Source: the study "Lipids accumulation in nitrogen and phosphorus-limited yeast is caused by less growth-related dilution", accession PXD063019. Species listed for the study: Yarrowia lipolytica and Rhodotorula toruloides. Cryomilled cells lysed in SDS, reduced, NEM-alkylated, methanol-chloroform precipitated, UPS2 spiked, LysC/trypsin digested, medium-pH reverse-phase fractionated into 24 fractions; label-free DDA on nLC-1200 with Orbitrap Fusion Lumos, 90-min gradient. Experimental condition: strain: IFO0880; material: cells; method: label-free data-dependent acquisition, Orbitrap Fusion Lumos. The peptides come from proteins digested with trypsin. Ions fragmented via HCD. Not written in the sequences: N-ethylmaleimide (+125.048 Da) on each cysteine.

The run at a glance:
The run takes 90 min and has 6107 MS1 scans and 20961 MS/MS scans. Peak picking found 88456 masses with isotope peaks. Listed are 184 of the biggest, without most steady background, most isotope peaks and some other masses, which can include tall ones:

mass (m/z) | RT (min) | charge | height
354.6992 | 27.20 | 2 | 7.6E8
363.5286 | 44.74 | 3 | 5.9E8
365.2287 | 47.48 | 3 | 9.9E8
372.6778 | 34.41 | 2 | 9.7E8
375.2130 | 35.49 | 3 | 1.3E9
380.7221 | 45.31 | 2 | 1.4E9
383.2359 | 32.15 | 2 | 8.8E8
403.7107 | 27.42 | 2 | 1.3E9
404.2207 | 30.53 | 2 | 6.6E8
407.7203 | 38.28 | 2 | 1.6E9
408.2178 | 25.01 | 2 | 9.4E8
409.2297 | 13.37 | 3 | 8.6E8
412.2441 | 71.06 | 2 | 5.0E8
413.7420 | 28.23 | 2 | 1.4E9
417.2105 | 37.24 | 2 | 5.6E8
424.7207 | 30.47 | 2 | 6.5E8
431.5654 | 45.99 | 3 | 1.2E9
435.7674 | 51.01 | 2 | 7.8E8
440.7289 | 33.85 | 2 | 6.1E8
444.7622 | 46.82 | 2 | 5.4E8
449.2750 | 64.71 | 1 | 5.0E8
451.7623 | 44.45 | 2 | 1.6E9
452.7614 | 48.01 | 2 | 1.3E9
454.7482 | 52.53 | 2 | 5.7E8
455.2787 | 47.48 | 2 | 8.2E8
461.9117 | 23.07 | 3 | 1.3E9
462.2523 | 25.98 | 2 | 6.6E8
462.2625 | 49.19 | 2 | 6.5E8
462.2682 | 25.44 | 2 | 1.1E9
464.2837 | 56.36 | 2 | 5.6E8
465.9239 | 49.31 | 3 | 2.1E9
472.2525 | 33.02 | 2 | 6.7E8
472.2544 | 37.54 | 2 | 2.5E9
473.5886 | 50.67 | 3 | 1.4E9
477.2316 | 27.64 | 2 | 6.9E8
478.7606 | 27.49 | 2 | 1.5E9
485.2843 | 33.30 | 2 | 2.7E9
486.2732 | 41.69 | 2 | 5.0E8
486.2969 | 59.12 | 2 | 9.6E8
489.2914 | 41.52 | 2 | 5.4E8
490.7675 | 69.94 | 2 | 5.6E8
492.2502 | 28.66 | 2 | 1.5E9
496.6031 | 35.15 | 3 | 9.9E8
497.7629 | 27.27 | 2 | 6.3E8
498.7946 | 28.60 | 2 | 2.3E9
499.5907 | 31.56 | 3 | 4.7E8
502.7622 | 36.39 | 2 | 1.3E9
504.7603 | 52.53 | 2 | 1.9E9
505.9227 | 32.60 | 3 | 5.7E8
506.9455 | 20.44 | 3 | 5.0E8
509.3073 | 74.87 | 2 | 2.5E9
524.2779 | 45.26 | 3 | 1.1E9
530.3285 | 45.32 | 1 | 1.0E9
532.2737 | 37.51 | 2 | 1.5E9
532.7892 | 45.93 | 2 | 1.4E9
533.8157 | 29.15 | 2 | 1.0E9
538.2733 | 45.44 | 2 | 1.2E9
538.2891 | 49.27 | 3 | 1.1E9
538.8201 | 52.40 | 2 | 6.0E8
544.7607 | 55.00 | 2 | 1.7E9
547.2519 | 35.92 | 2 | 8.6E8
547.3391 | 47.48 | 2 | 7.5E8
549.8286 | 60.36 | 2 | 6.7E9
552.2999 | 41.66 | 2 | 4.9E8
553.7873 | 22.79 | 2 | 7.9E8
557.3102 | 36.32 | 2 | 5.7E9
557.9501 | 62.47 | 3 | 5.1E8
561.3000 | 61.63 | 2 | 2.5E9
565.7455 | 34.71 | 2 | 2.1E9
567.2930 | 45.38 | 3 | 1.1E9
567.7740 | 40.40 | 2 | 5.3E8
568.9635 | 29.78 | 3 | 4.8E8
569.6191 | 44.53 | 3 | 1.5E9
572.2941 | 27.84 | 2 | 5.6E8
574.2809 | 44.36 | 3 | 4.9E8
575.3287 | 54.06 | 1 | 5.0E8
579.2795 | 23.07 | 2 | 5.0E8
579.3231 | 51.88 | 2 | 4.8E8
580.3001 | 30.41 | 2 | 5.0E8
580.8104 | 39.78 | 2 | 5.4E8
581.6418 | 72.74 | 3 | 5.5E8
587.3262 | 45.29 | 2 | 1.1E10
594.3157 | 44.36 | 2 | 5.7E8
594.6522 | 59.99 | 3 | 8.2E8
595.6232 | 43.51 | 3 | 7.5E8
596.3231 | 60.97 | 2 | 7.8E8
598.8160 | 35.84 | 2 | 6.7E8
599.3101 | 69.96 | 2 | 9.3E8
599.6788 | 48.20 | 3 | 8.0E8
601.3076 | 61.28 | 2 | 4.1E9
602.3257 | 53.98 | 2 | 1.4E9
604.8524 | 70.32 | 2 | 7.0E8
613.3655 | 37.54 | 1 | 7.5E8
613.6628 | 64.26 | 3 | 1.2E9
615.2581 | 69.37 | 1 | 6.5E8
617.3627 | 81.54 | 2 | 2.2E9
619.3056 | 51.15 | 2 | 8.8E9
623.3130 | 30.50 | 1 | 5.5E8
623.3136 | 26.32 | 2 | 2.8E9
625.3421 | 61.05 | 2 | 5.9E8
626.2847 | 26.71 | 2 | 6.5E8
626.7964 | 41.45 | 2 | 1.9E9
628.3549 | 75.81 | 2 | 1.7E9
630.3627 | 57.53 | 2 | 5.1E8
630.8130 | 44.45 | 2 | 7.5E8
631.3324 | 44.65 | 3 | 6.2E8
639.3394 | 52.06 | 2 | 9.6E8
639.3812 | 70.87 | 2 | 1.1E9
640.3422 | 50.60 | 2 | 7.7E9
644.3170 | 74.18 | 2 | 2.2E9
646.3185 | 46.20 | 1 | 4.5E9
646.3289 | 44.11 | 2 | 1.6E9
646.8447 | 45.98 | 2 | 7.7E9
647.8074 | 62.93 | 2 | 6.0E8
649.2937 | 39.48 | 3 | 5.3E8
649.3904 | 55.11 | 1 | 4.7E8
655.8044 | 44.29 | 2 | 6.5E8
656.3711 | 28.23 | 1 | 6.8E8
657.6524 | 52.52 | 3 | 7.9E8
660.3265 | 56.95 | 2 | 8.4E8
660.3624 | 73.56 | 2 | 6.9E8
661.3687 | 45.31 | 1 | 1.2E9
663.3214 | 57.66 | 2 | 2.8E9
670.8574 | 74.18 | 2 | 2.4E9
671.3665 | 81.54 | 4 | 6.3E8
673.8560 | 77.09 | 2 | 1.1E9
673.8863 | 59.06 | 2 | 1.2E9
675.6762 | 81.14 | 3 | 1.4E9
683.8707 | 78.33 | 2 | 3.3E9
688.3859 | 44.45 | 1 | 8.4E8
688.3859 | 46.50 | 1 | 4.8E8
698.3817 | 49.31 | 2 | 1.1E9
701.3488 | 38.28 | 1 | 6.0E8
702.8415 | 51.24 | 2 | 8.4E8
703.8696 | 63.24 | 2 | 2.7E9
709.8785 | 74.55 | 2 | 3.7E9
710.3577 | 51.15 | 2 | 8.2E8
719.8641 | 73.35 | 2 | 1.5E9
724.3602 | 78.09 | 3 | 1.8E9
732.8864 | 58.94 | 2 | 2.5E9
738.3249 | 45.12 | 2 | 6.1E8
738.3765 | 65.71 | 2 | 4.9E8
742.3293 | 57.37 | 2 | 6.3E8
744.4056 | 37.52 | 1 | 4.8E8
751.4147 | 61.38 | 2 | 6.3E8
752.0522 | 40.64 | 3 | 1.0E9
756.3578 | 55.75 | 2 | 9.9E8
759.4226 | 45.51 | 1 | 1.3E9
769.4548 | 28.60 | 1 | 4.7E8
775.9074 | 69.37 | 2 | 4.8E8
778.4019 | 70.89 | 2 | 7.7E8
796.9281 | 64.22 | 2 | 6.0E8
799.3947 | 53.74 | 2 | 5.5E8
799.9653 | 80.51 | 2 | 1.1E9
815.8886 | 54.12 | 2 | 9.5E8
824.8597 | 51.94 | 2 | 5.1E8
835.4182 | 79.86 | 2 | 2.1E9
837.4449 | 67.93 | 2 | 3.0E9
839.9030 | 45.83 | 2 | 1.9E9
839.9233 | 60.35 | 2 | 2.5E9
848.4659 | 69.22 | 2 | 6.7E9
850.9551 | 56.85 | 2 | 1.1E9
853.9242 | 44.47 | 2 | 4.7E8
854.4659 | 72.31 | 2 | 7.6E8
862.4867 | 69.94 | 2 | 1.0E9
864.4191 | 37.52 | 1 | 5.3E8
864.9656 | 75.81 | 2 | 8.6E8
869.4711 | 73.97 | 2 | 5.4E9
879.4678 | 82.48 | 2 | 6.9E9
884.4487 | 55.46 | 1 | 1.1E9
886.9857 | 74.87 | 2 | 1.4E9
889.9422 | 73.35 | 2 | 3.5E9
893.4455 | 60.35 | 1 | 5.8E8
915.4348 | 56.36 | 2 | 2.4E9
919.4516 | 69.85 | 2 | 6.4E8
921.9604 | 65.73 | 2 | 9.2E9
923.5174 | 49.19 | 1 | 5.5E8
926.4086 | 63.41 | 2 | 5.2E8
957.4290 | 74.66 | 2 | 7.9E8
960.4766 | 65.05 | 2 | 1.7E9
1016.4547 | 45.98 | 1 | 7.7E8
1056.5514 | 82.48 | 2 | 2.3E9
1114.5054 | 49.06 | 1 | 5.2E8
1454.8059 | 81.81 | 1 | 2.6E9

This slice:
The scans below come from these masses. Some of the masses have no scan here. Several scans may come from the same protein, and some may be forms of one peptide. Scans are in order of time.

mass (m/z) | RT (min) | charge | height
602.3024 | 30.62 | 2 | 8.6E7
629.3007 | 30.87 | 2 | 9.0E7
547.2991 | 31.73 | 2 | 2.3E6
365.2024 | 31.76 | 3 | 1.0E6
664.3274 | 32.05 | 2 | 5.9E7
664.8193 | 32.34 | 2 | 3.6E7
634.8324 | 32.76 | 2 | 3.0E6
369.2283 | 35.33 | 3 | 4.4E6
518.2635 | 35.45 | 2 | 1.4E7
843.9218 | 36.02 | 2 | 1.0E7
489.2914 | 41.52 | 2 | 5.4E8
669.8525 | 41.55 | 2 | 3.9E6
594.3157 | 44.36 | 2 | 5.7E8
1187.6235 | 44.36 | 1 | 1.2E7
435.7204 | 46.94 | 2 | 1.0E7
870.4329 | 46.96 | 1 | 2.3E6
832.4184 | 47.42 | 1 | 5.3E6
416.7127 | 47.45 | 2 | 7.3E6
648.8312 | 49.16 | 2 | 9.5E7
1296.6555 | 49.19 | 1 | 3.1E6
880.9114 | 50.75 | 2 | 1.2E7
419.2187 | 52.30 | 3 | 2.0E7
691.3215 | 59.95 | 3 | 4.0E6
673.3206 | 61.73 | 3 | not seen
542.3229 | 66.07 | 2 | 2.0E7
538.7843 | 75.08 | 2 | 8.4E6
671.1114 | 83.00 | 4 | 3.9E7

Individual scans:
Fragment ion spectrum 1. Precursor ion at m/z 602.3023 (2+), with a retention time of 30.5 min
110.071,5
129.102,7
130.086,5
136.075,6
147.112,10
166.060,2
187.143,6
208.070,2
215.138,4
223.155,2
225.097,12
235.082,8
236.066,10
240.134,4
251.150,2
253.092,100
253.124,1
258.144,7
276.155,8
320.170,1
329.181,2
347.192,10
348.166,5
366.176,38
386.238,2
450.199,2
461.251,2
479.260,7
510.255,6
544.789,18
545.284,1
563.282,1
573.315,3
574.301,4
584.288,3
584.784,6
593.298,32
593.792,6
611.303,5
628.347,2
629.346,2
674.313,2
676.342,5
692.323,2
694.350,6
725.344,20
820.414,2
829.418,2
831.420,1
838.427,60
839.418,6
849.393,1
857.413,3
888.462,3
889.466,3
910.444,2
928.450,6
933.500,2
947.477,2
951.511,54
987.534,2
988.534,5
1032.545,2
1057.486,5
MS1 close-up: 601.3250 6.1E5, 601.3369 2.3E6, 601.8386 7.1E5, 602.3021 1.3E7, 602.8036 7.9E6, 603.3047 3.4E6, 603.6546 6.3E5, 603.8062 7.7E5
Peptide call: DHILNTYAEK (99%)
Source protein: EF-hand domain-containing protein (FGENESH: predicted gene_5.5, A0A0K3CA19)
Ions assigned: [(110.071, "imm. H"), (129.102, "y1-H2O"), (130.086, "y1-NH3"), (136.075, "imm. Y"), (147.112, "y1"), (223.155, "HI-CO internal"), (225.097, "a2"), (235.082, "b2-H2O"), (251.150, "HI internal"), (253.092, "b2"), (258.144, "y2-H2O"), (276.155, "y2"), (329.181, "y3-H2O"), (347.192, "y3"), (348.166, "b3-H2O"), (366.176, "b3"), (450.199, "NTYA internal"), (461.251, "b4-H2O"), (479.260, "b4"), (510.255, "y4"), (544.789, "y9++"), (593.298, "b5"), (593.792, "precursor-NH3++"), (611.303, "y5"), (676.342, "b6-H2O"), (694.350, "b6"), (725.344, "y6"), (820.414, "y7-H2O"), (829.418, "a7"), (838.427, "y7"), (857.413, "b7"), (910.444, "b8-H2O"), (928.450, "b8"), (933.500, "y8-H2O"), (951.511, "y8"), (1057.486, "b9")]

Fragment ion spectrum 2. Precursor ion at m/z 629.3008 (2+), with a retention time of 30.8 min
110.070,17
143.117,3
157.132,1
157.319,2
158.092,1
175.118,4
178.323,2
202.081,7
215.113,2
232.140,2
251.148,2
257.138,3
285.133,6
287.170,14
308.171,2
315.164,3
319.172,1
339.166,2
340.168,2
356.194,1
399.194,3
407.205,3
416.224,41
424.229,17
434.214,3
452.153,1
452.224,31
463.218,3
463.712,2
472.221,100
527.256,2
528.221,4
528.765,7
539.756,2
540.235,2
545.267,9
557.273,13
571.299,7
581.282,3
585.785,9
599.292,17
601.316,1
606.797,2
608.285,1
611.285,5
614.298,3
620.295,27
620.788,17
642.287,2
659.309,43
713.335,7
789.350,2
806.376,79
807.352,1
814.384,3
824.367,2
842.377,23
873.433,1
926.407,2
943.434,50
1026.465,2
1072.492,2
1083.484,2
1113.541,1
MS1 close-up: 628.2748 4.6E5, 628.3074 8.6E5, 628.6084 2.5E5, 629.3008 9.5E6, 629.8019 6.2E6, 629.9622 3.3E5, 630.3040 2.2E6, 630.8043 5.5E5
Peptide call: unknown

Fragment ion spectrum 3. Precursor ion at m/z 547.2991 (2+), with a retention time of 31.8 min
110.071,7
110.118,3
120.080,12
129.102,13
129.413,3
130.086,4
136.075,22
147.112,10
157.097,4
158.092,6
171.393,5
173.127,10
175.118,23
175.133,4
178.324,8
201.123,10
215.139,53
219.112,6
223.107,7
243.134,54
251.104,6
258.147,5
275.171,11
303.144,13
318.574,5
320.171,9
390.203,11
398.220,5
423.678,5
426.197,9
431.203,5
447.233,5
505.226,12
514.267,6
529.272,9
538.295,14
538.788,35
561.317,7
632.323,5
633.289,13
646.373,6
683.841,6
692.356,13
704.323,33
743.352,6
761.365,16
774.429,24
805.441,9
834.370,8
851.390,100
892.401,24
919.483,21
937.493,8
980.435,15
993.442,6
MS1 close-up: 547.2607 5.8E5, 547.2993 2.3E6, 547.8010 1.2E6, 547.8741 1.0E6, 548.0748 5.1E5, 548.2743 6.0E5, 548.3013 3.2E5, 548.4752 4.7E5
Peptide call: YRQLMLNR (99%)
Source protein: Pre-mRNA processing factor 3 (PRP3)-domain containing protein (AAT19DRAFT_13441, A0A2T0AEI5)
Ions assigned: [(136.075, "imm. Y"), (158.092, "y1-NH3"), (175.118, "y1"), (303.144, "b2-NH3"), (320.171, "b2"), (431.203, "b3-NH3"), (538.295, "precursor-H2O++"), (538.788, "precursor-NH3++"), (561.317, "b4"), (646.373, "y5"), (692.356, "b5"), (774.429, "y6"), (805.441, "b6"), (919.483, "b7")]

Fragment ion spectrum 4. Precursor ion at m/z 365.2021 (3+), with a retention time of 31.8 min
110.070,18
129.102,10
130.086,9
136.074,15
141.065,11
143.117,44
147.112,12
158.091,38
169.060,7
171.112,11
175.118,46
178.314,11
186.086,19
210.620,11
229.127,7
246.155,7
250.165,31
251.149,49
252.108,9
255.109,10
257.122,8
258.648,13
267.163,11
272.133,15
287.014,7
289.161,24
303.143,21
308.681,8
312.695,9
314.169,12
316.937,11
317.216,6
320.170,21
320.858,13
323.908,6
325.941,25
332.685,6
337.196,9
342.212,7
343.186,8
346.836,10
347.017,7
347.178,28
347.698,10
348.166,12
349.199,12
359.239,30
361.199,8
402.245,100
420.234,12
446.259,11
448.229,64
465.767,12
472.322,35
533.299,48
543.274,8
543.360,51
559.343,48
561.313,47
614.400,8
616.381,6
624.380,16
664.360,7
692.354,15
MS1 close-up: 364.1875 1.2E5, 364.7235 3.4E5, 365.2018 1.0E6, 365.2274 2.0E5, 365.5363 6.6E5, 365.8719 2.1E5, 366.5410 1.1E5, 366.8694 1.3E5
The same neutral mass as scan 3, at another charge and at about the same time. The peaks in common include scan 3's b2, b4, b5 and y1.
Peptide call: YRQLMLNR (99%)
Source protein: Pre-mRNA processing factor 3 (PRP3)-domain containing protein (AAT19DRAFT_13441, A0A2T0AEI5)
Ions assigned: [(136.074, "imm. Y"), (158.091, "y1-NH3"), (175.118, "y1"), (272.133, "y2-NH3"), (289.161, "y2"), (303.143, "b2-NH3"), (320.170, "b2"), (402.245, "y3"), (420.234, "a3"), (448.229, "b3"), (465.767, "y7++"), (561.313, "b4"), (664.360, "a5"), (692.354, "b5")]

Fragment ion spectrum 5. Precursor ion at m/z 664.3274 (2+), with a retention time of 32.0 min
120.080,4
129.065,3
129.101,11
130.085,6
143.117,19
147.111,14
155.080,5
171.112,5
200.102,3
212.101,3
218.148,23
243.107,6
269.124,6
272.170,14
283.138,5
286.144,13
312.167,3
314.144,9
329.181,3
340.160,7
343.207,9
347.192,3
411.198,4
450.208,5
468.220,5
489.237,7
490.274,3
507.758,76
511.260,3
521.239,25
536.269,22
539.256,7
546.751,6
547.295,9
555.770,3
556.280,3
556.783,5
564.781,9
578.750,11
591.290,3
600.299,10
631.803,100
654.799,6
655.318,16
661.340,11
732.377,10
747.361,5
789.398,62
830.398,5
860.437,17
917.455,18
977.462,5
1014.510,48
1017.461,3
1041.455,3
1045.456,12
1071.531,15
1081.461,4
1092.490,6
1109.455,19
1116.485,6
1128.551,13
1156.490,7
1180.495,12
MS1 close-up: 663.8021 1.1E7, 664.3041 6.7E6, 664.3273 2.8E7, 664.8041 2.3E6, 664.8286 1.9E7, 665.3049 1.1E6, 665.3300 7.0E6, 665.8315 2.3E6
Peptide call: GAAGGPGAGANGFAPR (99%)
Source protein: BY PROTMAP: gi|472584504|gb|EMS22098.1| histone deacetylase complex subunit SAP18 [Rhodosporidium toruloides NP11] gi|647395155|emb|CDR36371.1| RHTO0S02e01222g1_1 [Rhodosporidium toruloides] (FGENESH: predicted gene_17.112, A0A0K3CQX6)
Ions assigned: [(120.080, "imm. F"), (129.065, "b2"), (155.080, "GP internal"), (200.102, "b3"), (212.101, "GGP internal"), (243.107, "GAN internal"), (269.124, "GGPG internal"), (272.170, "y2"), (283.138, "AGGP internal"), (314.144, "b5"), (343.207, "y3"), (411.198, "b6"), (450.208, "b7-H2O"), (468.220, "b7"), (490.274, "y4"), (507.758, "y11++"), (511.260, "a8"), (536.269, "y12++"), (539.256, "b8"), (547.295, "y5"), (564.781, "y13++"), (600.299, "y14++"), (655.318, "precursor-H2O++"), (661.340, "y6"), (732.377, "y7"), (789.398, "y8"), (860.437, "y9"), (917.455, "y10"), (1014.510, "y11"), (1071.531, "y12"), (1128.551, "y13")]

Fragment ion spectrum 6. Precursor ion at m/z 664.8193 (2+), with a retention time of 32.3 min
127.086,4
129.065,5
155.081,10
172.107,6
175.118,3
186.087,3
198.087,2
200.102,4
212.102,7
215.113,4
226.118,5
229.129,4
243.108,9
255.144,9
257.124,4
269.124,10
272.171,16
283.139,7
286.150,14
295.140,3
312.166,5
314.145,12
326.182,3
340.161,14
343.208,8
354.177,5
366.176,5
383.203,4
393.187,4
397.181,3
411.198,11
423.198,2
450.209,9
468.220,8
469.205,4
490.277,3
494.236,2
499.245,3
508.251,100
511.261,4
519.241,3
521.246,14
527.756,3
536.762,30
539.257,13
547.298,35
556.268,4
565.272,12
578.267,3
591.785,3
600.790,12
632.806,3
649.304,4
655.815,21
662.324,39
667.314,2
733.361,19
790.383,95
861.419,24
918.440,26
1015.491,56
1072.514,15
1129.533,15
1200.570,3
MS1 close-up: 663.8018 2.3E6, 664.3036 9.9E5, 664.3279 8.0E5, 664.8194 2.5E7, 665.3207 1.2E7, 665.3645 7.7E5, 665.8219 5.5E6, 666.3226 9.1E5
Relative to scan 5, the neutral mass is about 0.98 Da heavier. Shared peaks include that scan's b5, b6, b7, b8, y2, y3, y4 and y5. Moved by the same mass: that scan's y6 to 662.324, y7 to 733.361, y8 to 790.383, y9 to 861.419, y10 to 918.440.
Peptide call: GAAGGPGAGAN(deam)GFAPR (99%)
Source protein: BY PROTMAP: gi|472584504|gb|EMS22098.1| histone deacetylase complex subunit SAP18 [Rhodosporidium toruloides NP11] gi|647395155|emb|CDR36371.1| RHTO0S02e01222g1_1 [Rhodosporidium toruloides] (FGENESH: predicted gene_17.112, A0A0K3CQX6)
Ions assigned: [(127.086, "GP-CO internal"), (129.065, "b2"), (155.081, "GP internal"), (172.107, "a3"), (175.118, "y1"), (186.087, "AGG internal"), (200.102, "b3"), (212.102, "GGP internal"), (226.118, "PGA internal"), (229.129, "a4"), (255.144, "y2-NH3"), (257.124, "b4"), (269.124, "GGPG internal"), (272.171, "y2"), (283.139, "AGGP internal"), (286.150, "a5"), (314.145, "b5"), (326.182, "y3-NH3"), (343.208, "y3"), (354.177, "PGAGA internal"), (383.203, "a6"), (393.187, "b6-H2O"), (411.198, "b6"), (450.209, "b7-H2O"), (468.220, "b7"), (469.205, "PGAGAN(deam) internal"), (490.277, "y4"), (508.251, "y11++"), (511.261, "a8"), (521.246, "b8-H2O"), (536.762, "y12++"), (539.257, "b8"), (547.298, "y5"), (565.272, "y13++"), (578.267, "b9-H2O"), (600.790, "y14++"), (649.304, "b10-H2O"), (655.815, "precursor-H2O++"), (662.324, "y6"), (667.314, "b10"), (733.361, "y7"), (790.383, "y8"), (861.419, "y9"), (918.440, "y10"), (1015.491, "y11"), (1072.514, "y12"), (1129.533, "y13"), (1200.570, "y14")]

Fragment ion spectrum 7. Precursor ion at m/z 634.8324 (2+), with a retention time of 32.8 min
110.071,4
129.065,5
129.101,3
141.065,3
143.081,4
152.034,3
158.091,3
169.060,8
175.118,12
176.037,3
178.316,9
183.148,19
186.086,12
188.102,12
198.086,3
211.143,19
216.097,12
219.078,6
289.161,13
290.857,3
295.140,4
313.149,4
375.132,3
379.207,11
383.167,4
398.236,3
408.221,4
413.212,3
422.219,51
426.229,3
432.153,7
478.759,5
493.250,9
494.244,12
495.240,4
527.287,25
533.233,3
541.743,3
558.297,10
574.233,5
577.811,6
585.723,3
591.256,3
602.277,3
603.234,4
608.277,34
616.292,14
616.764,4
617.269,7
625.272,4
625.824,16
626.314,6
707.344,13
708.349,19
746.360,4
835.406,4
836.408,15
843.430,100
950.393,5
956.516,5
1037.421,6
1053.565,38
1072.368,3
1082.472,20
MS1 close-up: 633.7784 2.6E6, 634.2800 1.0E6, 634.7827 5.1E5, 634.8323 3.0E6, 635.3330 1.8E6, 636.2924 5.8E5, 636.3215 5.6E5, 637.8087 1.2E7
Peptide call: NTPLPSTPSAQR (99%)
Source protein: Ras GEF (FGENESH: predicted gene_13.98, A0A0K3CNZ0)
Ions assigned: [(158.091, "y1-NH3"), (175.118, "y1"), (183.148, "PL-CO internal"), (188.102, "a2"), (198.086, "b2-H2O"), (211.143, "PL internal"), (216.097, "b2"), (295.140, "b3-H2O"), (313.149, "b3"), (398.236, "a4"), (408.221, "b4-H2O"), (413.212, "y8-H2O++"), (422.219, "y8++"), (426.229, "b4"), (478.759, "y9++"), (527.287, "y10++"), (558.297, "y5"), (577.811, "y11++"), (625.824, "precursor-H2O++"), (626.314, "precursor-NH3++"), (843.430, "y8"), (956.516, "y9"), (1053.565, "y10")]

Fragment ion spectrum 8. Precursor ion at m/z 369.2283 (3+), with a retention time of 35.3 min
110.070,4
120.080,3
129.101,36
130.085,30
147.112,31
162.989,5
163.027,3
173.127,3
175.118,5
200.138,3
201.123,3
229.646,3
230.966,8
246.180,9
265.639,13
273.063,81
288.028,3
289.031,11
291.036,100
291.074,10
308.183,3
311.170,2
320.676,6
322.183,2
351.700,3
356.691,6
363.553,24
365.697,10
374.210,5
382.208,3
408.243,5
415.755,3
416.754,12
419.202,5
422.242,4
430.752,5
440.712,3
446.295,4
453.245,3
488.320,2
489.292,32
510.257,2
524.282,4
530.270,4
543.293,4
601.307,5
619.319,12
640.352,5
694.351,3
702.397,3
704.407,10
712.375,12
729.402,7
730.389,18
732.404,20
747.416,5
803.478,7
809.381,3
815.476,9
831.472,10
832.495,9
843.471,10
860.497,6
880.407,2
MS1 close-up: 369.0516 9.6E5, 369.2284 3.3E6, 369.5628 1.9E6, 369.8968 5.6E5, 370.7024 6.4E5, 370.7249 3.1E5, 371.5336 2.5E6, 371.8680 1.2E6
Peptide call: KFRDLSIVK (99%)
Source protein: arginine--tRNA ligase (FGENESH: predicted gene_12.5, A0A0K3CJX9)
Ions assigned: [(120.080, "imm. F"), (129.101, "y1-H2O"), (130.085, "y1-NH3"), (147.112, "y1"), (246.180, "y2"), (265.639, "b4-NH3++"), (322.183, "b5-NH3++"), (363.553, "precursor-NH3+++"), (365.697, "b6-NH3++"), (374.210, "b6++"), (415.755, "y7++"), (419.202, "FRD internal"), (422.242, "b7-NH3++"), (430.752, "b7++"), (446.295, "y4"), (489.292, "y8++"), (530.270, "b4-NH3"), (729.402, "b6-H2O"), (730.389, "b6-NH3"), (747.416, "b6"), (832.495, "a7"), (843.471, "b7-NH3"), (860.497, "b7")]

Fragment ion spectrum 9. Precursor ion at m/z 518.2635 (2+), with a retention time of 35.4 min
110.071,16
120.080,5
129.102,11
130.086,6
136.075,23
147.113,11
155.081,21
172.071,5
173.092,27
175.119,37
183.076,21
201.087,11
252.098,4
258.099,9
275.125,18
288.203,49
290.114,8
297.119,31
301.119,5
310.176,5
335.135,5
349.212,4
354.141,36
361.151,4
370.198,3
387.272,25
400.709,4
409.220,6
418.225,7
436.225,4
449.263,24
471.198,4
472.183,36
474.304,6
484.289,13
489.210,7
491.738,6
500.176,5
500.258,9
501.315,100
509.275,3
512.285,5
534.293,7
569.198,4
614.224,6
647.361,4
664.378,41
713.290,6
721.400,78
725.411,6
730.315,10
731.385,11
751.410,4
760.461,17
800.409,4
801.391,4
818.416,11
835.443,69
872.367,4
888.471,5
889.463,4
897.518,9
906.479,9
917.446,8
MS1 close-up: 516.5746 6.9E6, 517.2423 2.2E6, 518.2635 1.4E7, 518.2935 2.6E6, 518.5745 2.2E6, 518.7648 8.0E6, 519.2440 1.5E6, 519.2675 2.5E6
Peptide call: EANGYNVLR (99%)
Source protein: arginine--tRNA ligase (FGENESH: predicted gene_12.5, A0A0K3CJX9)
Ions assigned: [(136.075, "imm. Y"), (172.071, "NG internal"), (173.092, "a2"), (175.119, "y1"), (183.076, "b2-H2O"), (201.087, "b2"), (288.203, "y2"), (297.119, "b3-H2O"), (335.135, "NGY internal"), (354.141, "b4-H2O"), (387.272, "y3"), (418.225, "y7++"), (484.289, "y4-NH3"), (501.315, "y4"), (664.378, "y5"), (721.400, "y6"), (730.315, "b7-H2O"), (818.416, "y7-NH3"), (835.443, "y7"), (906.479, "y8")]

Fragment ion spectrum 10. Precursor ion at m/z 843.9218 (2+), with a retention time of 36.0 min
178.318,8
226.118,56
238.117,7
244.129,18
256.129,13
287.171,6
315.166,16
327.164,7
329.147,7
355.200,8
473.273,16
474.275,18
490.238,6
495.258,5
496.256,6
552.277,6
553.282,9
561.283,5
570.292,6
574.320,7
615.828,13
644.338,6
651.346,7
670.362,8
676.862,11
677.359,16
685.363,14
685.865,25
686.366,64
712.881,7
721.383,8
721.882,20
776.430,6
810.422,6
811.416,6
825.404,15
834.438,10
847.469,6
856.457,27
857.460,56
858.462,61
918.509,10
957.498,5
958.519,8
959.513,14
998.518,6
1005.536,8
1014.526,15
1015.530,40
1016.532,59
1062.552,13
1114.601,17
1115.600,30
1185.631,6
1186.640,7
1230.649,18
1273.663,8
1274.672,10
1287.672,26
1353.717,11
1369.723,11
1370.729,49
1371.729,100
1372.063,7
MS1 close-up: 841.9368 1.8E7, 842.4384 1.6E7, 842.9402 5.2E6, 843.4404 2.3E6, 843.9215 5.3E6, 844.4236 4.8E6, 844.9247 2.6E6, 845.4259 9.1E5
Peptide call: AADAAGPAGSAAASSVAVSR (90%)
Source protein: Histone-lysine N-methyltransferase, H3 lysine-4 specific (FGENESH: predicted gene_12.235, A0A0K3CKM4)
Ions assigned: [(329.147, "b4"), (615.828, "y14++"), (644.338, "y15++"), (776.430, "y8"), (847.469, "y9"), (918.509, "y10"), (1005.536, "y11"), (1062.552, "y12"), (1230.649, "y14"), (1287.672, "y15")]

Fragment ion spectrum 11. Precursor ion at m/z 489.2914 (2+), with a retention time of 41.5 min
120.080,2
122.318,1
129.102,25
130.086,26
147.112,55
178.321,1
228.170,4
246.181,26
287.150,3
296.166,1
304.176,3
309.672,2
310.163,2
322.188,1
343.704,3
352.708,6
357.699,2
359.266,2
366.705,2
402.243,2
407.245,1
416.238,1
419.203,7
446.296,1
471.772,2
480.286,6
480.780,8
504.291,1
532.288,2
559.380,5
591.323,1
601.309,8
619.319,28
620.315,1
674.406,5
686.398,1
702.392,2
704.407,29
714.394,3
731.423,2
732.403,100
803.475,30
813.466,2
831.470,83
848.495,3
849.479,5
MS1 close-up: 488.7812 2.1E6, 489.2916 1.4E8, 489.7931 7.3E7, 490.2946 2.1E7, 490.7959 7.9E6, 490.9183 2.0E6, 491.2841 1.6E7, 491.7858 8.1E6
Against scan 8, this peptide measures about 128.09 Da lighter. The peaks in common include that scan's y1, y2 and y4. Moved by the same mass, divided by the ion's charge: scan 8's b6 to 619.319 (b5 here), b6++ to 310.163 (b5++ here), b7 to 732.403 (b6 here), b7++ to 366.705 (b6++ here).
Peptide call: FRDLSIVK (99%)
Source protein: arginine--tRNA ligase (FGENESH: predicted gene_12.5, A0A0K3CJX9)
Ions assigned: [(120.080, "imm. F"), (129.102, "y1-H2O"), (130.086, "y1-NH3"), (147.112, "y1"), (228.170, "y2-H2O"), (246.181, "y2"), (287.150, "b2-NH3"), (304.176, "b2"), (310.163, "b5++"), (357.699, "b6-H2O++"), (359.266, "y3"), (366.705, "b6++"), (407.245, "y7-NH3++"), (416.238, "b7++"), (419.203, "b3"), (446.296, "y4"), (480.286, "precursor-H2O++"), (480.780, "precursor-NH3++"), (504.291, "a4"), (532.288, "b4"), (559.380, "y5"), (591.323, "a5"), (601.309, "b5-H2O"), (619.319, "b5"), (674.406, "y6"), (704.407, "a6"), (714.394, "b6-H2O"), (732.403, "b6"), (803.475, "a7"), (813.466, "b7-H2O"), (831.470, "b7")]

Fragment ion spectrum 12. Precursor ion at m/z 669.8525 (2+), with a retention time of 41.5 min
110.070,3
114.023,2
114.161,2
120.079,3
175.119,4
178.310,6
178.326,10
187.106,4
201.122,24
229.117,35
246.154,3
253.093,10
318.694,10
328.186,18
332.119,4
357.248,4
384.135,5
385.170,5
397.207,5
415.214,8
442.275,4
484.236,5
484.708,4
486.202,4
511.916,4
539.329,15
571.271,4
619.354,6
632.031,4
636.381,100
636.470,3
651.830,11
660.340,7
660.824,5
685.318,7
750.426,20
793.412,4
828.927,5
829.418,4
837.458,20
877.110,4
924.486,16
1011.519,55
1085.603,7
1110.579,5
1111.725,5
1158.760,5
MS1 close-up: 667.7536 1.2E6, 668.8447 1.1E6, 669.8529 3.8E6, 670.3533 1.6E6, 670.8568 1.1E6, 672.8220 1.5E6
Peptide call: DLVSSSNPPPVAR (99%)
Source protein: BY PROTMAP: gi|472584504|gb|EMS22098.1| histone deacetylase complex subunit SAP18 [Rhodosporidium toruloides NP11] gi|647395155|emb|CDR36371.1| RHTO0S02e01222g1_1 [Rhodosporidium toruloides] (FGENESH: predicted gene_17.112, A0A0K3CQX6)
Ions assigned: [(175.119, "y1"), (187.106, "VS internal"), (201.122, "a2"), (229.117, "b2"), (246.154, "y2"), (318.694, "y6++"), (328.186, "b3"), (397.207, "b4-H2O"), (415.214, "b4"), (442.275, "y4"), (484.236, "b5-H2O"), (539.329, "y5"), (571.271, "b6-H2O"), (619.354, "y6-NH3"), (636.381, "y6"), (685.318, "b7-H2O"), (750.426, "y7"), (837.458, "y8"), (924.486, "y9"), (1011.519, "y10"), (1110.579, "y11")]

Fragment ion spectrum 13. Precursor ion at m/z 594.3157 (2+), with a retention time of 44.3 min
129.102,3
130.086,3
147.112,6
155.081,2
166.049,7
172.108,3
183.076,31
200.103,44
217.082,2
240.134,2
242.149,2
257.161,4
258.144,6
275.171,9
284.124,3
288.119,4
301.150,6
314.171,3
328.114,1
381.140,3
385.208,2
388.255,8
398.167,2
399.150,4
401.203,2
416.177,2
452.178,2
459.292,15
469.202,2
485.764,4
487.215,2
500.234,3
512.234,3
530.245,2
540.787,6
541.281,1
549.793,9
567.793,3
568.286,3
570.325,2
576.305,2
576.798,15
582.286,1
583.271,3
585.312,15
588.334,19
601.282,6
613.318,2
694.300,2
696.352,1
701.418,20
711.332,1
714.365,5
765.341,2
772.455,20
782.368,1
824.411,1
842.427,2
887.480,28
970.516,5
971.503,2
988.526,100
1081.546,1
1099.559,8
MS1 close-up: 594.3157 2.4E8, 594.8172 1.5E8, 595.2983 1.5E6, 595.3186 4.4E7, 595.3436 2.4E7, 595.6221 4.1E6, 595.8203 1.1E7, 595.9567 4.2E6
Peptide call: AQTDALEALQK (99%)
Source protein: arginine--tRNA ligase (FGENESH: predicted gene_12.5, A0A0K3CJX9)
Ions assigned: [(129.102, "y1-H2O"), (130.086, "y1-NH3"), (147.112, "y1"), (172.108, "a2"), (183.076, "b2-NH3"), (200.103, "b2"), (217.082, "TD internal"), (242.149, "LQ internal"), (257.161, "y2-H2O"), (258.144, "y2-NH3"), (275.171, "y2"), (284.124, "b3-NH3"), (288.119, "TDA internal"), (301.150, "b3"), (314.171, "ALE internal"), (385.208, "ALEA internal"), (388.255, "y3"), (398.167, "b4-H2O"), (399.150, "b4-NH3"), (401.203, "TDAL internal"), (416.177, "b4"), (459.292, "y4"), (469.202, "b5-H2O"), (485.764, "y9-H2O++"), (487.215, "b5"), (549.793, "y10-H2O++"), (570.325, "y5-H2O"), (582.286, "b6-H2O"), (583.271, "b6-NH3"), (585.312, "precursor-H2O++"), (588.334, "y5"), (701.418, "y6"), (711.332, "b7-H2O"), (772.455, "y7"), (782.368, "b8-H2O"), (887.480, "y8"), (970.516, "y9-H2O"), (971.503, "y9-NH3"), (988.526, "y9"), (1099.559, "y10-NH3")]

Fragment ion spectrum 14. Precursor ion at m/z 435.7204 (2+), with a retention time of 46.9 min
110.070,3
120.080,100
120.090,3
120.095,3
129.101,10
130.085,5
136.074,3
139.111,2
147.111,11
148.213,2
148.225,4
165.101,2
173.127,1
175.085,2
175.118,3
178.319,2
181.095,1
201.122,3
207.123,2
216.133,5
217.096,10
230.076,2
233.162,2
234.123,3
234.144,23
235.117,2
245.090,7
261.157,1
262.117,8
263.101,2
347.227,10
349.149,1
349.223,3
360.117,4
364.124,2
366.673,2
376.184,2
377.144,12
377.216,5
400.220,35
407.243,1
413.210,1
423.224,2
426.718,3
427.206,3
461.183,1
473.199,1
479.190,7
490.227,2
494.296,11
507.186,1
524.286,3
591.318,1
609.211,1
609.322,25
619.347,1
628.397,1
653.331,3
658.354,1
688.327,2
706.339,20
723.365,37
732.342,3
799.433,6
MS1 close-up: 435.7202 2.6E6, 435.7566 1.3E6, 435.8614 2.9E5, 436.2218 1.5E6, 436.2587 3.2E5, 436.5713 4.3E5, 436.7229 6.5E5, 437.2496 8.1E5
Peptide call: FNDFLSK (99%)
Source protein: Putative GGC1-protein of the mitochondrial carrier family (AAT19DRAFT_13757, A0A061BIG1)
Ions assigned: [(120.080, "imm. F"), (129.101, "y1-H2O"), (130.085, "y1-NH3"), (147.111, "y1"), (173.127, "LS-CO internal"), (201.122, "LS internal"), (216.133, "y2-H2O"), (230.076, "ND internal"), (233.162, "FL-CO internal"), (234.123, "a2"), (234.144, "y2"), (245.090, "b2-NH3"), (261.157, "FL internal"), (262.117, "b2"), (263.101, "DF internal"), (347.227, "y3"), (349.149, "a3"), (360.117, "b3-NH3"), (376.184, "DFL internal"), (377.144, "b3"), (426.718, "precursor-H2O++"), (427.206, "precursor-NH3++"), (490.227, "NDFL internal"), (494.296, "y4"), (507.186, "b4-NH3"), (609.322, "y5"), (706.339, "y6-NH3"), (723.365, "y6")]

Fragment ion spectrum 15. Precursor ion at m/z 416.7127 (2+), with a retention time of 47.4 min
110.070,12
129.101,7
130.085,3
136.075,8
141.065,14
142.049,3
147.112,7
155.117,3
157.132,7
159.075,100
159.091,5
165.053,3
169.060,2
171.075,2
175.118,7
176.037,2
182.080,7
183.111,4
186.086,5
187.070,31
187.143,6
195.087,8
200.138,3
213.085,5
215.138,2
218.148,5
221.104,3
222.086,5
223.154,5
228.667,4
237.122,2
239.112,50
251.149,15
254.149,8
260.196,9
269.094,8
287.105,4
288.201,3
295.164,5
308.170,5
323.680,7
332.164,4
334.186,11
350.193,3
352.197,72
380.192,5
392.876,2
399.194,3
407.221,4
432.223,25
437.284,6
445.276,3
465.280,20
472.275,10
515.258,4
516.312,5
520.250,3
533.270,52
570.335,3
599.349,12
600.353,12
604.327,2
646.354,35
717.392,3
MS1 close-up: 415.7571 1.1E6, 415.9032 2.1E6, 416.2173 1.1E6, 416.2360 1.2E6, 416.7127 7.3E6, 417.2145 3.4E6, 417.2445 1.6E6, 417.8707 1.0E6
Peptide call: DAITHLY (99%)
Source protein: arginine--tRNA ligase (FGENESH: predicted gene_12.5, A0A0K3CJX9)
Ions assigned: [(110.070, "imm. H"), (136.075, "imm. Y"), (159.075, "a2"), (169.060, "b2-H2O"), (182.080, "y1"), (187.070, "b2"), (187.143, "IT-CO internal"), (215.138, "IT internal"), (221.104, "TH-H2O internal"), (223.154, "HL-CO internal"), (239.112, "TH internal"), (251.149, "HL internal"), (295.164, "y2"), (323.680, "y5++"), (334.186, "ITH-H2O internal"), (350.193, "y6-H2O++"), (352.197, "ITH internal"), (432.223, "y3"), (465.280, "ITHL internal"), (515.258, "y4-H2O"), (520.250, "b5-H2O"), (533.270, "y4"), (646.354, "y5"), (717.392, "y6")]

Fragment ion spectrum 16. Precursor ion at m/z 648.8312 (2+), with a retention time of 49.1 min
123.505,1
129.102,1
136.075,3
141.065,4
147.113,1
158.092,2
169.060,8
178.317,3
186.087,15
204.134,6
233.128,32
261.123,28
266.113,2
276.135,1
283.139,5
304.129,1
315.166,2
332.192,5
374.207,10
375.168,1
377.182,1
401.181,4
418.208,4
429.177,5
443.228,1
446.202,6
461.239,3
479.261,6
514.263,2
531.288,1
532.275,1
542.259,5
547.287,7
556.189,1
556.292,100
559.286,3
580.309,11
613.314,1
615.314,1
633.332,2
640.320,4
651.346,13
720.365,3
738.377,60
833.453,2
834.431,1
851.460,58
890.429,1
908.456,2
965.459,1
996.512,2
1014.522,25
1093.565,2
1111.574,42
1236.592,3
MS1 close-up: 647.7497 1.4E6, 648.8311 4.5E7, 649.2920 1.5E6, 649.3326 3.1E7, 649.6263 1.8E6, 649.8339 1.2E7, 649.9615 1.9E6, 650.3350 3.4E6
Peptide call: ANPYLSATFQGK (99%)
Source protein: Pre-mRNA processing factor 3 (PRP3)-domain containing protein (AAT19DRAFT_13441, A0A2T0AEI5)
Ions assigned: [(129.102, "y1-H2O"), (136.075, "imm. Y"), (147.113, "y1"), (158.092, "a2"), (169.060, "b2-NH3"), (186.087, "b2"), (204.134, "y2"), (233.128, "PY-CO internal"), (261.123, "PY internal"), (266.113, "b3-NH3"), (276.135, "FQ internal"), (283.139, "b3"), (315.166, "y3-NH3"), (332.192, "y3"), (374.207, "PYL internal"), (375.168, "NPY internal"), (377.182, "TFQ internal"), (418.208, "a4"), (429.177, "b4-NH3"), (446.202, "b4"), (461.239, "PYLS internal"), (479.261, "y4"), (531.288, "a5"), (532.275, "PYLSA internal"), (542.259, "b5-NH3"), (547.287, "y10-H2O++"), (556.292, "y10++"), (559.286, "b5"), (580.309, "y5"), (613.314, "y11++"), (633.332, "y6-H2O"), (640.320, "precursor-NH3++"), (651.346, "y6"), (720.365, "y7-H2O"), (738.377, "y7"), (833.453, "y8-H2O"), (834.431, "y8-NH3"), (851.460, "y8"), (996.512, "y9-H2O"), (1014.522, "y9"), (1093.565, "y10-H2O"), (1111.574, "y10")]

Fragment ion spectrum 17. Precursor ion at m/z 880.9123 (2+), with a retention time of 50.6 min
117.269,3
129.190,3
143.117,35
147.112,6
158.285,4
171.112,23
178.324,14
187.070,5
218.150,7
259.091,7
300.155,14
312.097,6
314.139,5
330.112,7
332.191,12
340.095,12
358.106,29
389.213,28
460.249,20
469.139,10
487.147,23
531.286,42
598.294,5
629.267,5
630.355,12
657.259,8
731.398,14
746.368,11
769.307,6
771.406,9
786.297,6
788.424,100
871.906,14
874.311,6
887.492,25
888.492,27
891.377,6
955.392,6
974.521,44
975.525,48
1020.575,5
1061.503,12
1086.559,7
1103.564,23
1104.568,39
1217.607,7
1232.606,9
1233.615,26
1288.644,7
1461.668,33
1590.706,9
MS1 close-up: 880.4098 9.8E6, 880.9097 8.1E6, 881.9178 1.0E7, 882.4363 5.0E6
Peptide call: GLECEESVGTVAAGNAK picked at isotope +1 (99%)
Source protein: DM2 domain-containing protein (AAT19DRAFT_12734, A0A2T0ACH5)
Ions assigned: [(143.117, "a2"), (147.112, "y1"), (171.112, "b2"), (218.150, "y2"), (259.091, "EE internal"), (300.155, "b3"), (330.112, "EC-CO internal"), (332.191, "y3"), (340.095, "EC-H2O internal"), (358.106, "EC internal"), (389.213, "y4"), (460.249, "y5"), (469.139, "ECE-H2O internal"), (487.147, "ECE internal"), (531.286, "y6"), (630.355, "y7"), (657.259, "b5"), (731.398, "y8"), (786.297, "b6"), (788.424, "y9"), (887.492, "y10"), (888.492, "y10 isotope"), (974.521, "y11"), (975.525, "y11 isotope"), (1103.564, "y12"), (1104.568, "y12 isotope"), (1232.606, "y13"), (1233.615, "y13 isotope")]

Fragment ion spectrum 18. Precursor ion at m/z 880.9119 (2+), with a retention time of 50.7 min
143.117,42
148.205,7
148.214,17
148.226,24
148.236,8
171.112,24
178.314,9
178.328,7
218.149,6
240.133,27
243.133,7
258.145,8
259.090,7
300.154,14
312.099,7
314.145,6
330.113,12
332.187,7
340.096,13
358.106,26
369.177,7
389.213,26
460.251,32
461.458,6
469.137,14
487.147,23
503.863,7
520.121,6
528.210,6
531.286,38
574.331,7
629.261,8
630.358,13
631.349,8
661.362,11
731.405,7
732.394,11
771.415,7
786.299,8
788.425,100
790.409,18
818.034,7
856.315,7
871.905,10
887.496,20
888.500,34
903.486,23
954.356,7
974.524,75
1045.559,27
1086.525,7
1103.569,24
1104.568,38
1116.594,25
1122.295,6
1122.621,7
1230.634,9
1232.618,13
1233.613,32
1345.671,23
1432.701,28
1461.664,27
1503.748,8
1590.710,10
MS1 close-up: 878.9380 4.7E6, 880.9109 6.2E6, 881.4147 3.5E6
Peptide call: GLECEESVGTVAAGNAK picked at isotope +1 (99%)
Source protein: DM2 domain-containing protein (AAT19DRAFT_12734, A0A2T0ACH5)
Ions assigned: [(143.117, "a2"), (171.112, "b2"), (218.149, "y2"), (240.133, "VGT-H2O internal"), (243.133, "LE internal"), (258.145, "VGT internal"), (259.090, "EE internal"), (300.154, "b3"), (314.145, "AAGN internal"), (330.113, "EC-CO internal"), (332.187, "y3"), (340.096, "EC-H2O internal"), (358.106, "EC internal"), (389.213, "y4"), (460.251, "y5"), (469.137, "ECE-H2O internal"), (487.147, "ECE internal"), (528.210, "b4"), (531.286, "y6"), (630.358, "y7"), (731.405, "y8"), (786.299, "b6"), (788.425, "y9"), (871.905, "precursor-NH3++"), (887.496, "y10"), (888.500, "y10 isotope"), (974.524, "y11"), (1086.525, "y12-NH3"), (1103.569, "y12"), (1104.568, "y12 isotope"), (1232.618, "y13"), (1233.613, "y13 isotope")]

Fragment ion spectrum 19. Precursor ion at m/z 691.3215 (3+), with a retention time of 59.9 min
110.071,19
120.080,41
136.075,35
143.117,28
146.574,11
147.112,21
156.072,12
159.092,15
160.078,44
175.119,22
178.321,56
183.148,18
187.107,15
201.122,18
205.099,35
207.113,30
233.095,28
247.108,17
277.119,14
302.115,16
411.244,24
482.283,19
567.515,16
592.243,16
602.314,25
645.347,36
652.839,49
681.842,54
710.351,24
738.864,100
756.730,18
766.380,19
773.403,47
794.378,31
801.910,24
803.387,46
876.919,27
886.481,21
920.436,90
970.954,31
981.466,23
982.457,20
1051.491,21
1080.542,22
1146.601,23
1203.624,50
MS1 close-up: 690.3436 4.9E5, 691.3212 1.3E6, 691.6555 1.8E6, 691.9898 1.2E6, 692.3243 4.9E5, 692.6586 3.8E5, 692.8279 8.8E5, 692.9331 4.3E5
Peptide call: MTSFEGDTGPYLQYAHVR (99%)
Source protein: arginine--tRNA ligase (FGENESH: predicted gene_12.5, A0A0K3CJX9)
Ions assigned: [(110.071, "imm. H"), (120.080, "imm. F"), (136.075, "imm. Y"), (175.119, "y1"), (205.099, "a2"), (233.095, "b2"), (277.119, "FE internal"), (302.115, "b3-H2O"), (411.244, "y3"), (482.283, "y4"), (602.314, "y10++"), (645.347, "y5"), (652.839, "y11++"), (710.351, "y12++"), (738.864, "y13++"), (773.403, "y6"), (794.378, "y14-H2O++"), (803.387, "y14++"), (876.919, "y15++"), (886.481, "y7"), (920.436, "y16++"), (970.954, "y17++"), (1146.601, "y9"), (1203.624, "y10")]

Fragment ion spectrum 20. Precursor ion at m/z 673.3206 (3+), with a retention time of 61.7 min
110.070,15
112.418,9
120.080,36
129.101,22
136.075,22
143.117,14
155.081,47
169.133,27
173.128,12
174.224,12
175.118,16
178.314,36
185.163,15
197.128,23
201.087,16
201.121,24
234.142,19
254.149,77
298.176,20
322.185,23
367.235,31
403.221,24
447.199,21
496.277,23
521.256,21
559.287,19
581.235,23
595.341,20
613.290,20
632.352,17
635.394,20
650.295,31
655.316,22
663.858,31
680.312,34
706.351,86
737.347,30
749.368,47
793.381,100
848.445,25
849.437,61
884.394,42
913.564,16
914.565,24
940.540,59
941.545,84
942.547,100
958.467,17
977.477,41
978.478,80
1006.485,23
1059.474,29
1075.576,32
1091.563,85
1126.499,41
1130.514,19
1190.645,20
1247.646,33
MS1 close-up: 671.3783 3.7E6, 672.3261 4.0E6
Peptide call: HWQEVGFQNVSPATDFR (99%)
Source protein: ELMO/CED-12 family-domain containing protein (AAT19DRAFT_10126, A0A2S9ZZS0)
Ions assigned: [(110.070, "imm. H"), (120.080, "imm. F"), (175.118, "y1"), (322.185, "y2"), (447.199, "GFQN internal"), (581.235, "b4"), (613.290, "b10++"), (680.312, "b5"), (706.351, "y6"), (793.381, "y7"), (884.394, "b7"), (1006.485, "y9"), (1126.499, "b9")]

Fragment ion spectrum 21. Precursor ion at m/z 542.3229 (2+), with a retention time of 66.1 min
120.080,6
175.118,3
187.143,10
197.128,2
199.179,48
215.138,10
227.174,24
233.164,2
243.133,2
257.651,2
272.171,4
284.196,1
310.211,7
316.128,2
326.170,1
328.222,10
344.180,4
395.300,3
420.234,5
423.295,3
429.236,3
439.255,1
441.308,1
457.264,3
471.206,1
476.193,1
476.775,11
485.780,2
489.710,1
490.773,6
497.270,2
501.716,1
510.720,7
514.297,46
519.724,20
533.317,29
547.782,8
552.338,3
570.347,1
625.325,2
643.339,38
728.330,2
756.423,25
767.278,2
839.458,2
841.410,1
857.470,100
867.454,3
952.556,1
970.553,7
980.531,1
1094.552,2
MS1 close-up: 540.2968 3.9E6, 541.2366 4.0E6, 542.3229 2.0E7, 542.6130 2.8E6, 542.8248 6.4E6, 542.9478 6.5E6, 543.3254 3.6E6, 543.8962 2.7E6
Peptide call: LLTLEPLER (99%)
Source protein: arginine--tRNA ligase (FGENESH: predicted gene_12.5, A0A0K3CJX9)
Ions assigned: [(175.118, "y1"), (187.143, "LT-CO internal"), (197.128, "LT-H2O internal"), (199.179, "a2"), (215.138, "LT internal"), (227.174, "b2"), (243.133, "LE internal"), (257.651, "y4++"), (310.211, "b3-H2O"), (326.170, "TLE-H2O internal"), (328.222, "b3"), (344.180, "TLE internal"), (420.234, "y7-H2O++"), (423.295, "b4-H2O"), (429.236, "y7++"), (441.308, "b4"), (457.264, "LTLE internal"), (476.775, "y8-H2O++"), (485.780, "y8++"), (497.270, "y4-NH3"), (514.297, "y4"), (533.317, "precursor-H2O++"), (552.338, "b5-H2O"), (570.347, "b5"), (625.325, "y5-H2O"), (643.339, "y5"), (756.423, "y6"), (839.458, "y7-H2O"), (857.470, "y7"), (970.553, "y8")]

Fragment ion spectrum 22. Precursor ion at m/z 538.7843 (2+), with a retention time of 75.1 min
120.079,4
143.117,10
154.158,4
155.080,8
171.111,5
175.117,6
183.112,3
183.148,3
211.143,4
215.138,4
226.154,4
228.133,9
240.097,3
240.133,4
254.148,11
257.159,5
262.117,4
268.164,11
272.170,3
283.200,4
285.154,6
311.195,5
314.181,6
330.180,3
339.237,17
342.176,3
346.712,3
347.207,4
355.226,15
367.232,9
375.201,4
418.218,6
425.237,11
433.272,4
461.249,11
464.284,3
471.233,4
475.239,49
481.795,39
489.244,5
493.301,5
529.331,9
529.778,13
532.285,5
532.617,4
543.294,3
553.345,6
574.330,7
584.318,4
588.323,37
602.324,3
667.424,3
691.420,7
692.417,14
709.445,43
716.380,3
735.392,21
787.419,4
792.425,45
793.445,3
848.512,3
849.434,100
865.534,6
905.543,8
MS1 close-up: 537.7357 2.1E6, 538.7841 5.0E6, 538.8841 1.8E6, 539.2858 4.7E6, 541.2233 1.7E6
Peptide call: GGLGGFLGGWR (99%)
Source protein: BY PROTMAP: gi|342320005|gb|EGU11949.1| Proteophosphoglycan 5 [Rhodotorula glutinis ATCC 204091] (FGENESH: predicted gene_9.50, A0A0K3CIU0)
Ions assigned: [(120.079, "imm. F"), (143.117, "GL-CO internal"), (171.111, "GL internal"), (175.117, "y1"), (228.133, "b3"), (257.159, "a4"), (262.117, "GGF internal"), (285.154, "b4"), (314.181, "a5"), (342.176, "b5"), (375.201, "LGGF internal"), (418.218, "y3"), (461.249, "a6"), (471.233, "b6-H2O"), (475.239, "y4"), (489.244, "b6"), (529.778, "precursor-H2O++"), (574.330, "a7"), (584.318, "b7-H2O"), (588.323, "y5"), (602.324, "b7"), (735.392, "y6"), (849.434, "y8")]

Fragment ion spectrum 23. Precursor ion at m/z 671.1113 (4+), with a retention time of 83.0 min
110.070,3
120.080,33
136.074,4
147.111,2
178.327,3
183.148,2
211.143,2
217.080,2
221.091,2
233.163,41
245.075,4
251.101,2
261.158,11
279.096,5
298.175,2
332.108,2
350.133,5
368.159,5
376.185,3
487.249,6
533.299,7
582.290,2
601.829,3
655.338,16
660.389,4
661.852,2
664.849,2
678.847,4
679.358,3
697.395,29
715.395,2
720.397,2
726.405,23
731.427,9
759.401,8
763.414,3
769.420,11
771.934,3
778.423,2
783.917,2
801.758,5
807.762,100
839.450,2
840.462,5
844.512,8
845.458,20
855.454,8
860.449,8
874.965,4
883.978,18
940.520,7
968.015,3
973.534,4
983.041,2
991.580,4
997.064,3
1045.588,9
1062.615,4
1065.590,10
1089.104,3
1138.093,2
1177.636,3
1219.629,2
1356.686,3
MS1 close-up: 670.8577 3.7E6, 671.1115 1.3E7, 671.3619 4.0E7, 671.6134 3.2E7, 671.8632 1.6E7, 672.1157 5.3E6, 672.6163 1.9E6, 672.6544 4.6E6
Peptide call: FLDESPLISHLVQHPISIPAPQDK (99%)
Source protein: Pre-mRNA processing factor 3 (PRP3)-domain containing protein (AAT19DRAFT_13441, A0A2T0AEI5)
Ions assigned: [(110.070, "imm. H"), (120.080, "imm. F"), (147.111, "y1"), (183.148, "PL-CO internal"), (211.143, "PL internal"), (217.080, "ES internal"), (233.163, "a2"), (245.075, "DE internal"), (261.158, "b2"), (298.175, "SPL internal"), (332.108, "DES internal"), (376.185, "b3"), (487.249, "y4"), (533.299, "y10++"), (601.829, "y11++"), (655.338, "y6"), (697.395, "y19+++"), (715.395, "y13++"), (726.405, "y20+++"), (763.414, "y14-NH3++"), (769.420, "y21+++"), (771.934, "y14++"), (807.762, "y22+++"), (840.462, "y15++"), (845.458, "y23+++"), (855.454, "y8"), (874.965, "y16-H2O++"), (883.978, "y16++"), (940.520, "y17++"), (997.064, "y18++"), (1045.588, "y19++"), (1065.590, "y10"), (1089.104, "y20++")]

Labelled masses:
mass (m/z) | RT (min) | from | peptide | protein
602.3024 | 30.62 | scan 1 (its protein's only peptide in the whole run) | DHILNTYAEK | EF-hand domain-containing protein (A0A0K3CA19) (rests on one peptide)
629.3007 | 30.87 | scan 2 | unknown | -
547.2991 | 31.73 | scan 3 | YRQLMLNR | Pre-mRNA processing factor 3 (PRP3)-domain containing protein (A0A2T0AEI5)
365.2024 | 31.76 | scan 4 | YRQLMLNR | Pre-mRNA processing factor 3 (PRP3)-domain containing protein (A0A2T0AEI5)
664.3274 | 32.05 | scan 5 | GAAGGPGAGANGFAPR | BY PROTMAP: gi|472584504|gb|EMS22098.1| histone deacetylase complex subunit SAP18 [Rhodosporidium toruloides NP11] gi|647395155|emb|CDR36371.1| RHTO0S02e01222g1_1 [Rhodosporidium toruloides] (A0A0K3CQX6)
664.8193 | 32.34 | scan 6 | GAAGGPGAGAN(deam)GFAPR | BY PROTMAP: gi|472584504|gb|EMS22098.1| histone deacetylase complex subunit SAP18 [Rhodosporidium toruloides NP11] gi|647395155|emb|CDR36371.1| RHTO0S02e01222g1_1 [Rhodosporidium toruloides] (A0A0K3CQX6)
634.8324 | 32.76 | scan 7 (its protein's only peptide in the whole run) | NTPLPSTPSAQR | Ras GEF (A0A0K3CNZ0) (rests on one peptide)
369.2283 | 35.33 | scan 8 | KFRDLSIVK | arginine--tRNA ligase (A0A0K3CJX9)
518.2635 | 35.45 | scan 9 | EANGYNVLR | arginine--tRNA ligase (A0A0K3CJX9)
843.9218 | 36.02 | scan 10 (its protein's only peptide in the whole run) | AADAAGPAGSAAASSVAVSR | Histone-lysine N-methyltransferase, H3 lysine-4 specific (A0A0K3CKM4) (rests on one peptide)
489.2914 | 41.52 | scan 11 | FRDLSIVK | arginine--tRNA ligase (A0A0K3CJX9)
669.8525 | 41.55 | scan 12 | DLVSSSNPPPVAR | BY PROTMAP: gi|472584504|gb|EMS22098.1| histone deacetylase complex subunit SAP18 [Rhodosporidium toruloides NP11] gi|647395155|emb|CDR36371.1| RHTO0S02e01222g1_1 [Rhodosporidium toruloides] (A0A0K3CQX6)
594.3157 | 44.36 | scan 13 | AQTDALEALQK | arginine--tRNA ligase (A0A0K3CJX9)
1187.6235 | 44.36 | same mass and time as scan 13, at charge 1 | AQTDALEALQK | arginine--tRNA ligase (A0A0K3CJX9)
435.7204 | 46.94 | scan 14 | FNDFLSK | Putative GGC1-protein of the mitochondrial carrier family (A0A061BIG1)
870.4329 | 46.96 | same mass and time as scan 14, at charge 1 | FNDFLSK | Putative GGC1-protein of the mitochondrial carrier family (A0A061BIG1)
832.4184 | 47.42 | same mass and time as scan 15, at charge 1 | DAITHLY | arginine--tRNA ligase (A0A0K3CJX9)
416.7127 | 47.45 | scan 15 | DAITHLY | arginine--tRNA ligase (A0A0K3CJX9)
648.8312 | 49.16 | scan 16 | ANPYLSATFQGK | Pre-mRNA processing factor 3 (PRP3)-domain containing protein (A0A2T0AEI5)
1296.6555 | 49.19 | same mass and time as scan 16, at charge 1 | ANPYLSATFQGK | Pre-mRNA processing factor 3 (PRP3)-domain containing protein (A0A2T0AEI5)
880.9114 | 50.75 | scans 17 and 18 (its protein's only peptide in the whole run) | GLECEESVGTVAAGNAK picked at isotope +1 | DM2 domain-containing protein (A0A2T0ACH5) (rests on one peptide)
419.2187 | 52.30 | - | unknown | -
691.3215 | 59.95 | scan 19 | MTSFEGDTGPYLQYAHVR | arginine--tRNA ligase (A0A0K3CJX9)
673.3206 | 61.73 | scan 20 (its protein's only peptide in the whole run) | HWQEVGFQNVSPATDFR | ELMO/CED-12 family-domain containing protein (A0A2S9ZZS0) (rests on one peptide)
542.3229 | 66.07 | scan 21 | LLTLEPLER | arginine--tRNA ligase (A0A0K3CJX9)
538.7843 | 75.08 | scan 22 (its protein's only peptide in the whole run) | GGLGGFLGGWR | BY PROTMAP: gi|342320005|gb|EGU11949.1| Proteophosphoglycan 5 [Rhodotorula glutinis ATCC 204091] (A0A0K3CIU0) (rests on one peptide)
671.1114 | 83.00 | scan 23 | FLDESPLISHLVQHPISIPAPQDK | Pre-mRNA processing factor 3 (PRP3)-domain containing protein (A0A2T0AEI5)

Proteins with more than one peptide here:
- Scans 3, 4, 16 and 23: 3 peptides of Pre-mRNA processing factor 3 (PRP3)-domain containing protein (AAT19DRAFT_13441, A0A2T0AEI5). These scans cover residues 152-163, 346-369 and 533-540 of its 642 residues.
- Scans 5, 6 and 12: 2 peptides of BY PROTMAP: gi|472584504|gb|EMS22098.1| histone deacetylase complex subunit SAP18 [Rhodosporidium toruloides NP11] gi|647395155|emb|CDR36371.1| RHTO0S02e01222g1_1 [Rhodosporidium toruloides] (FGENESH: predicted gene_17.112, A0A0K3CQX6). These scans cover residues 135-147 and 208-223 of its 343 residues.
- Scans 8, 9, 11, 13, 15, 19 and 21: 7 peptides of arginine--tRNA ligase (FGENESH: predicted gene_12.5, A0A0K3CJX9). These scans cover residues 209-217, 247-253, 293-301, 326-336, 501-518 and 626-634 of its 635 residues.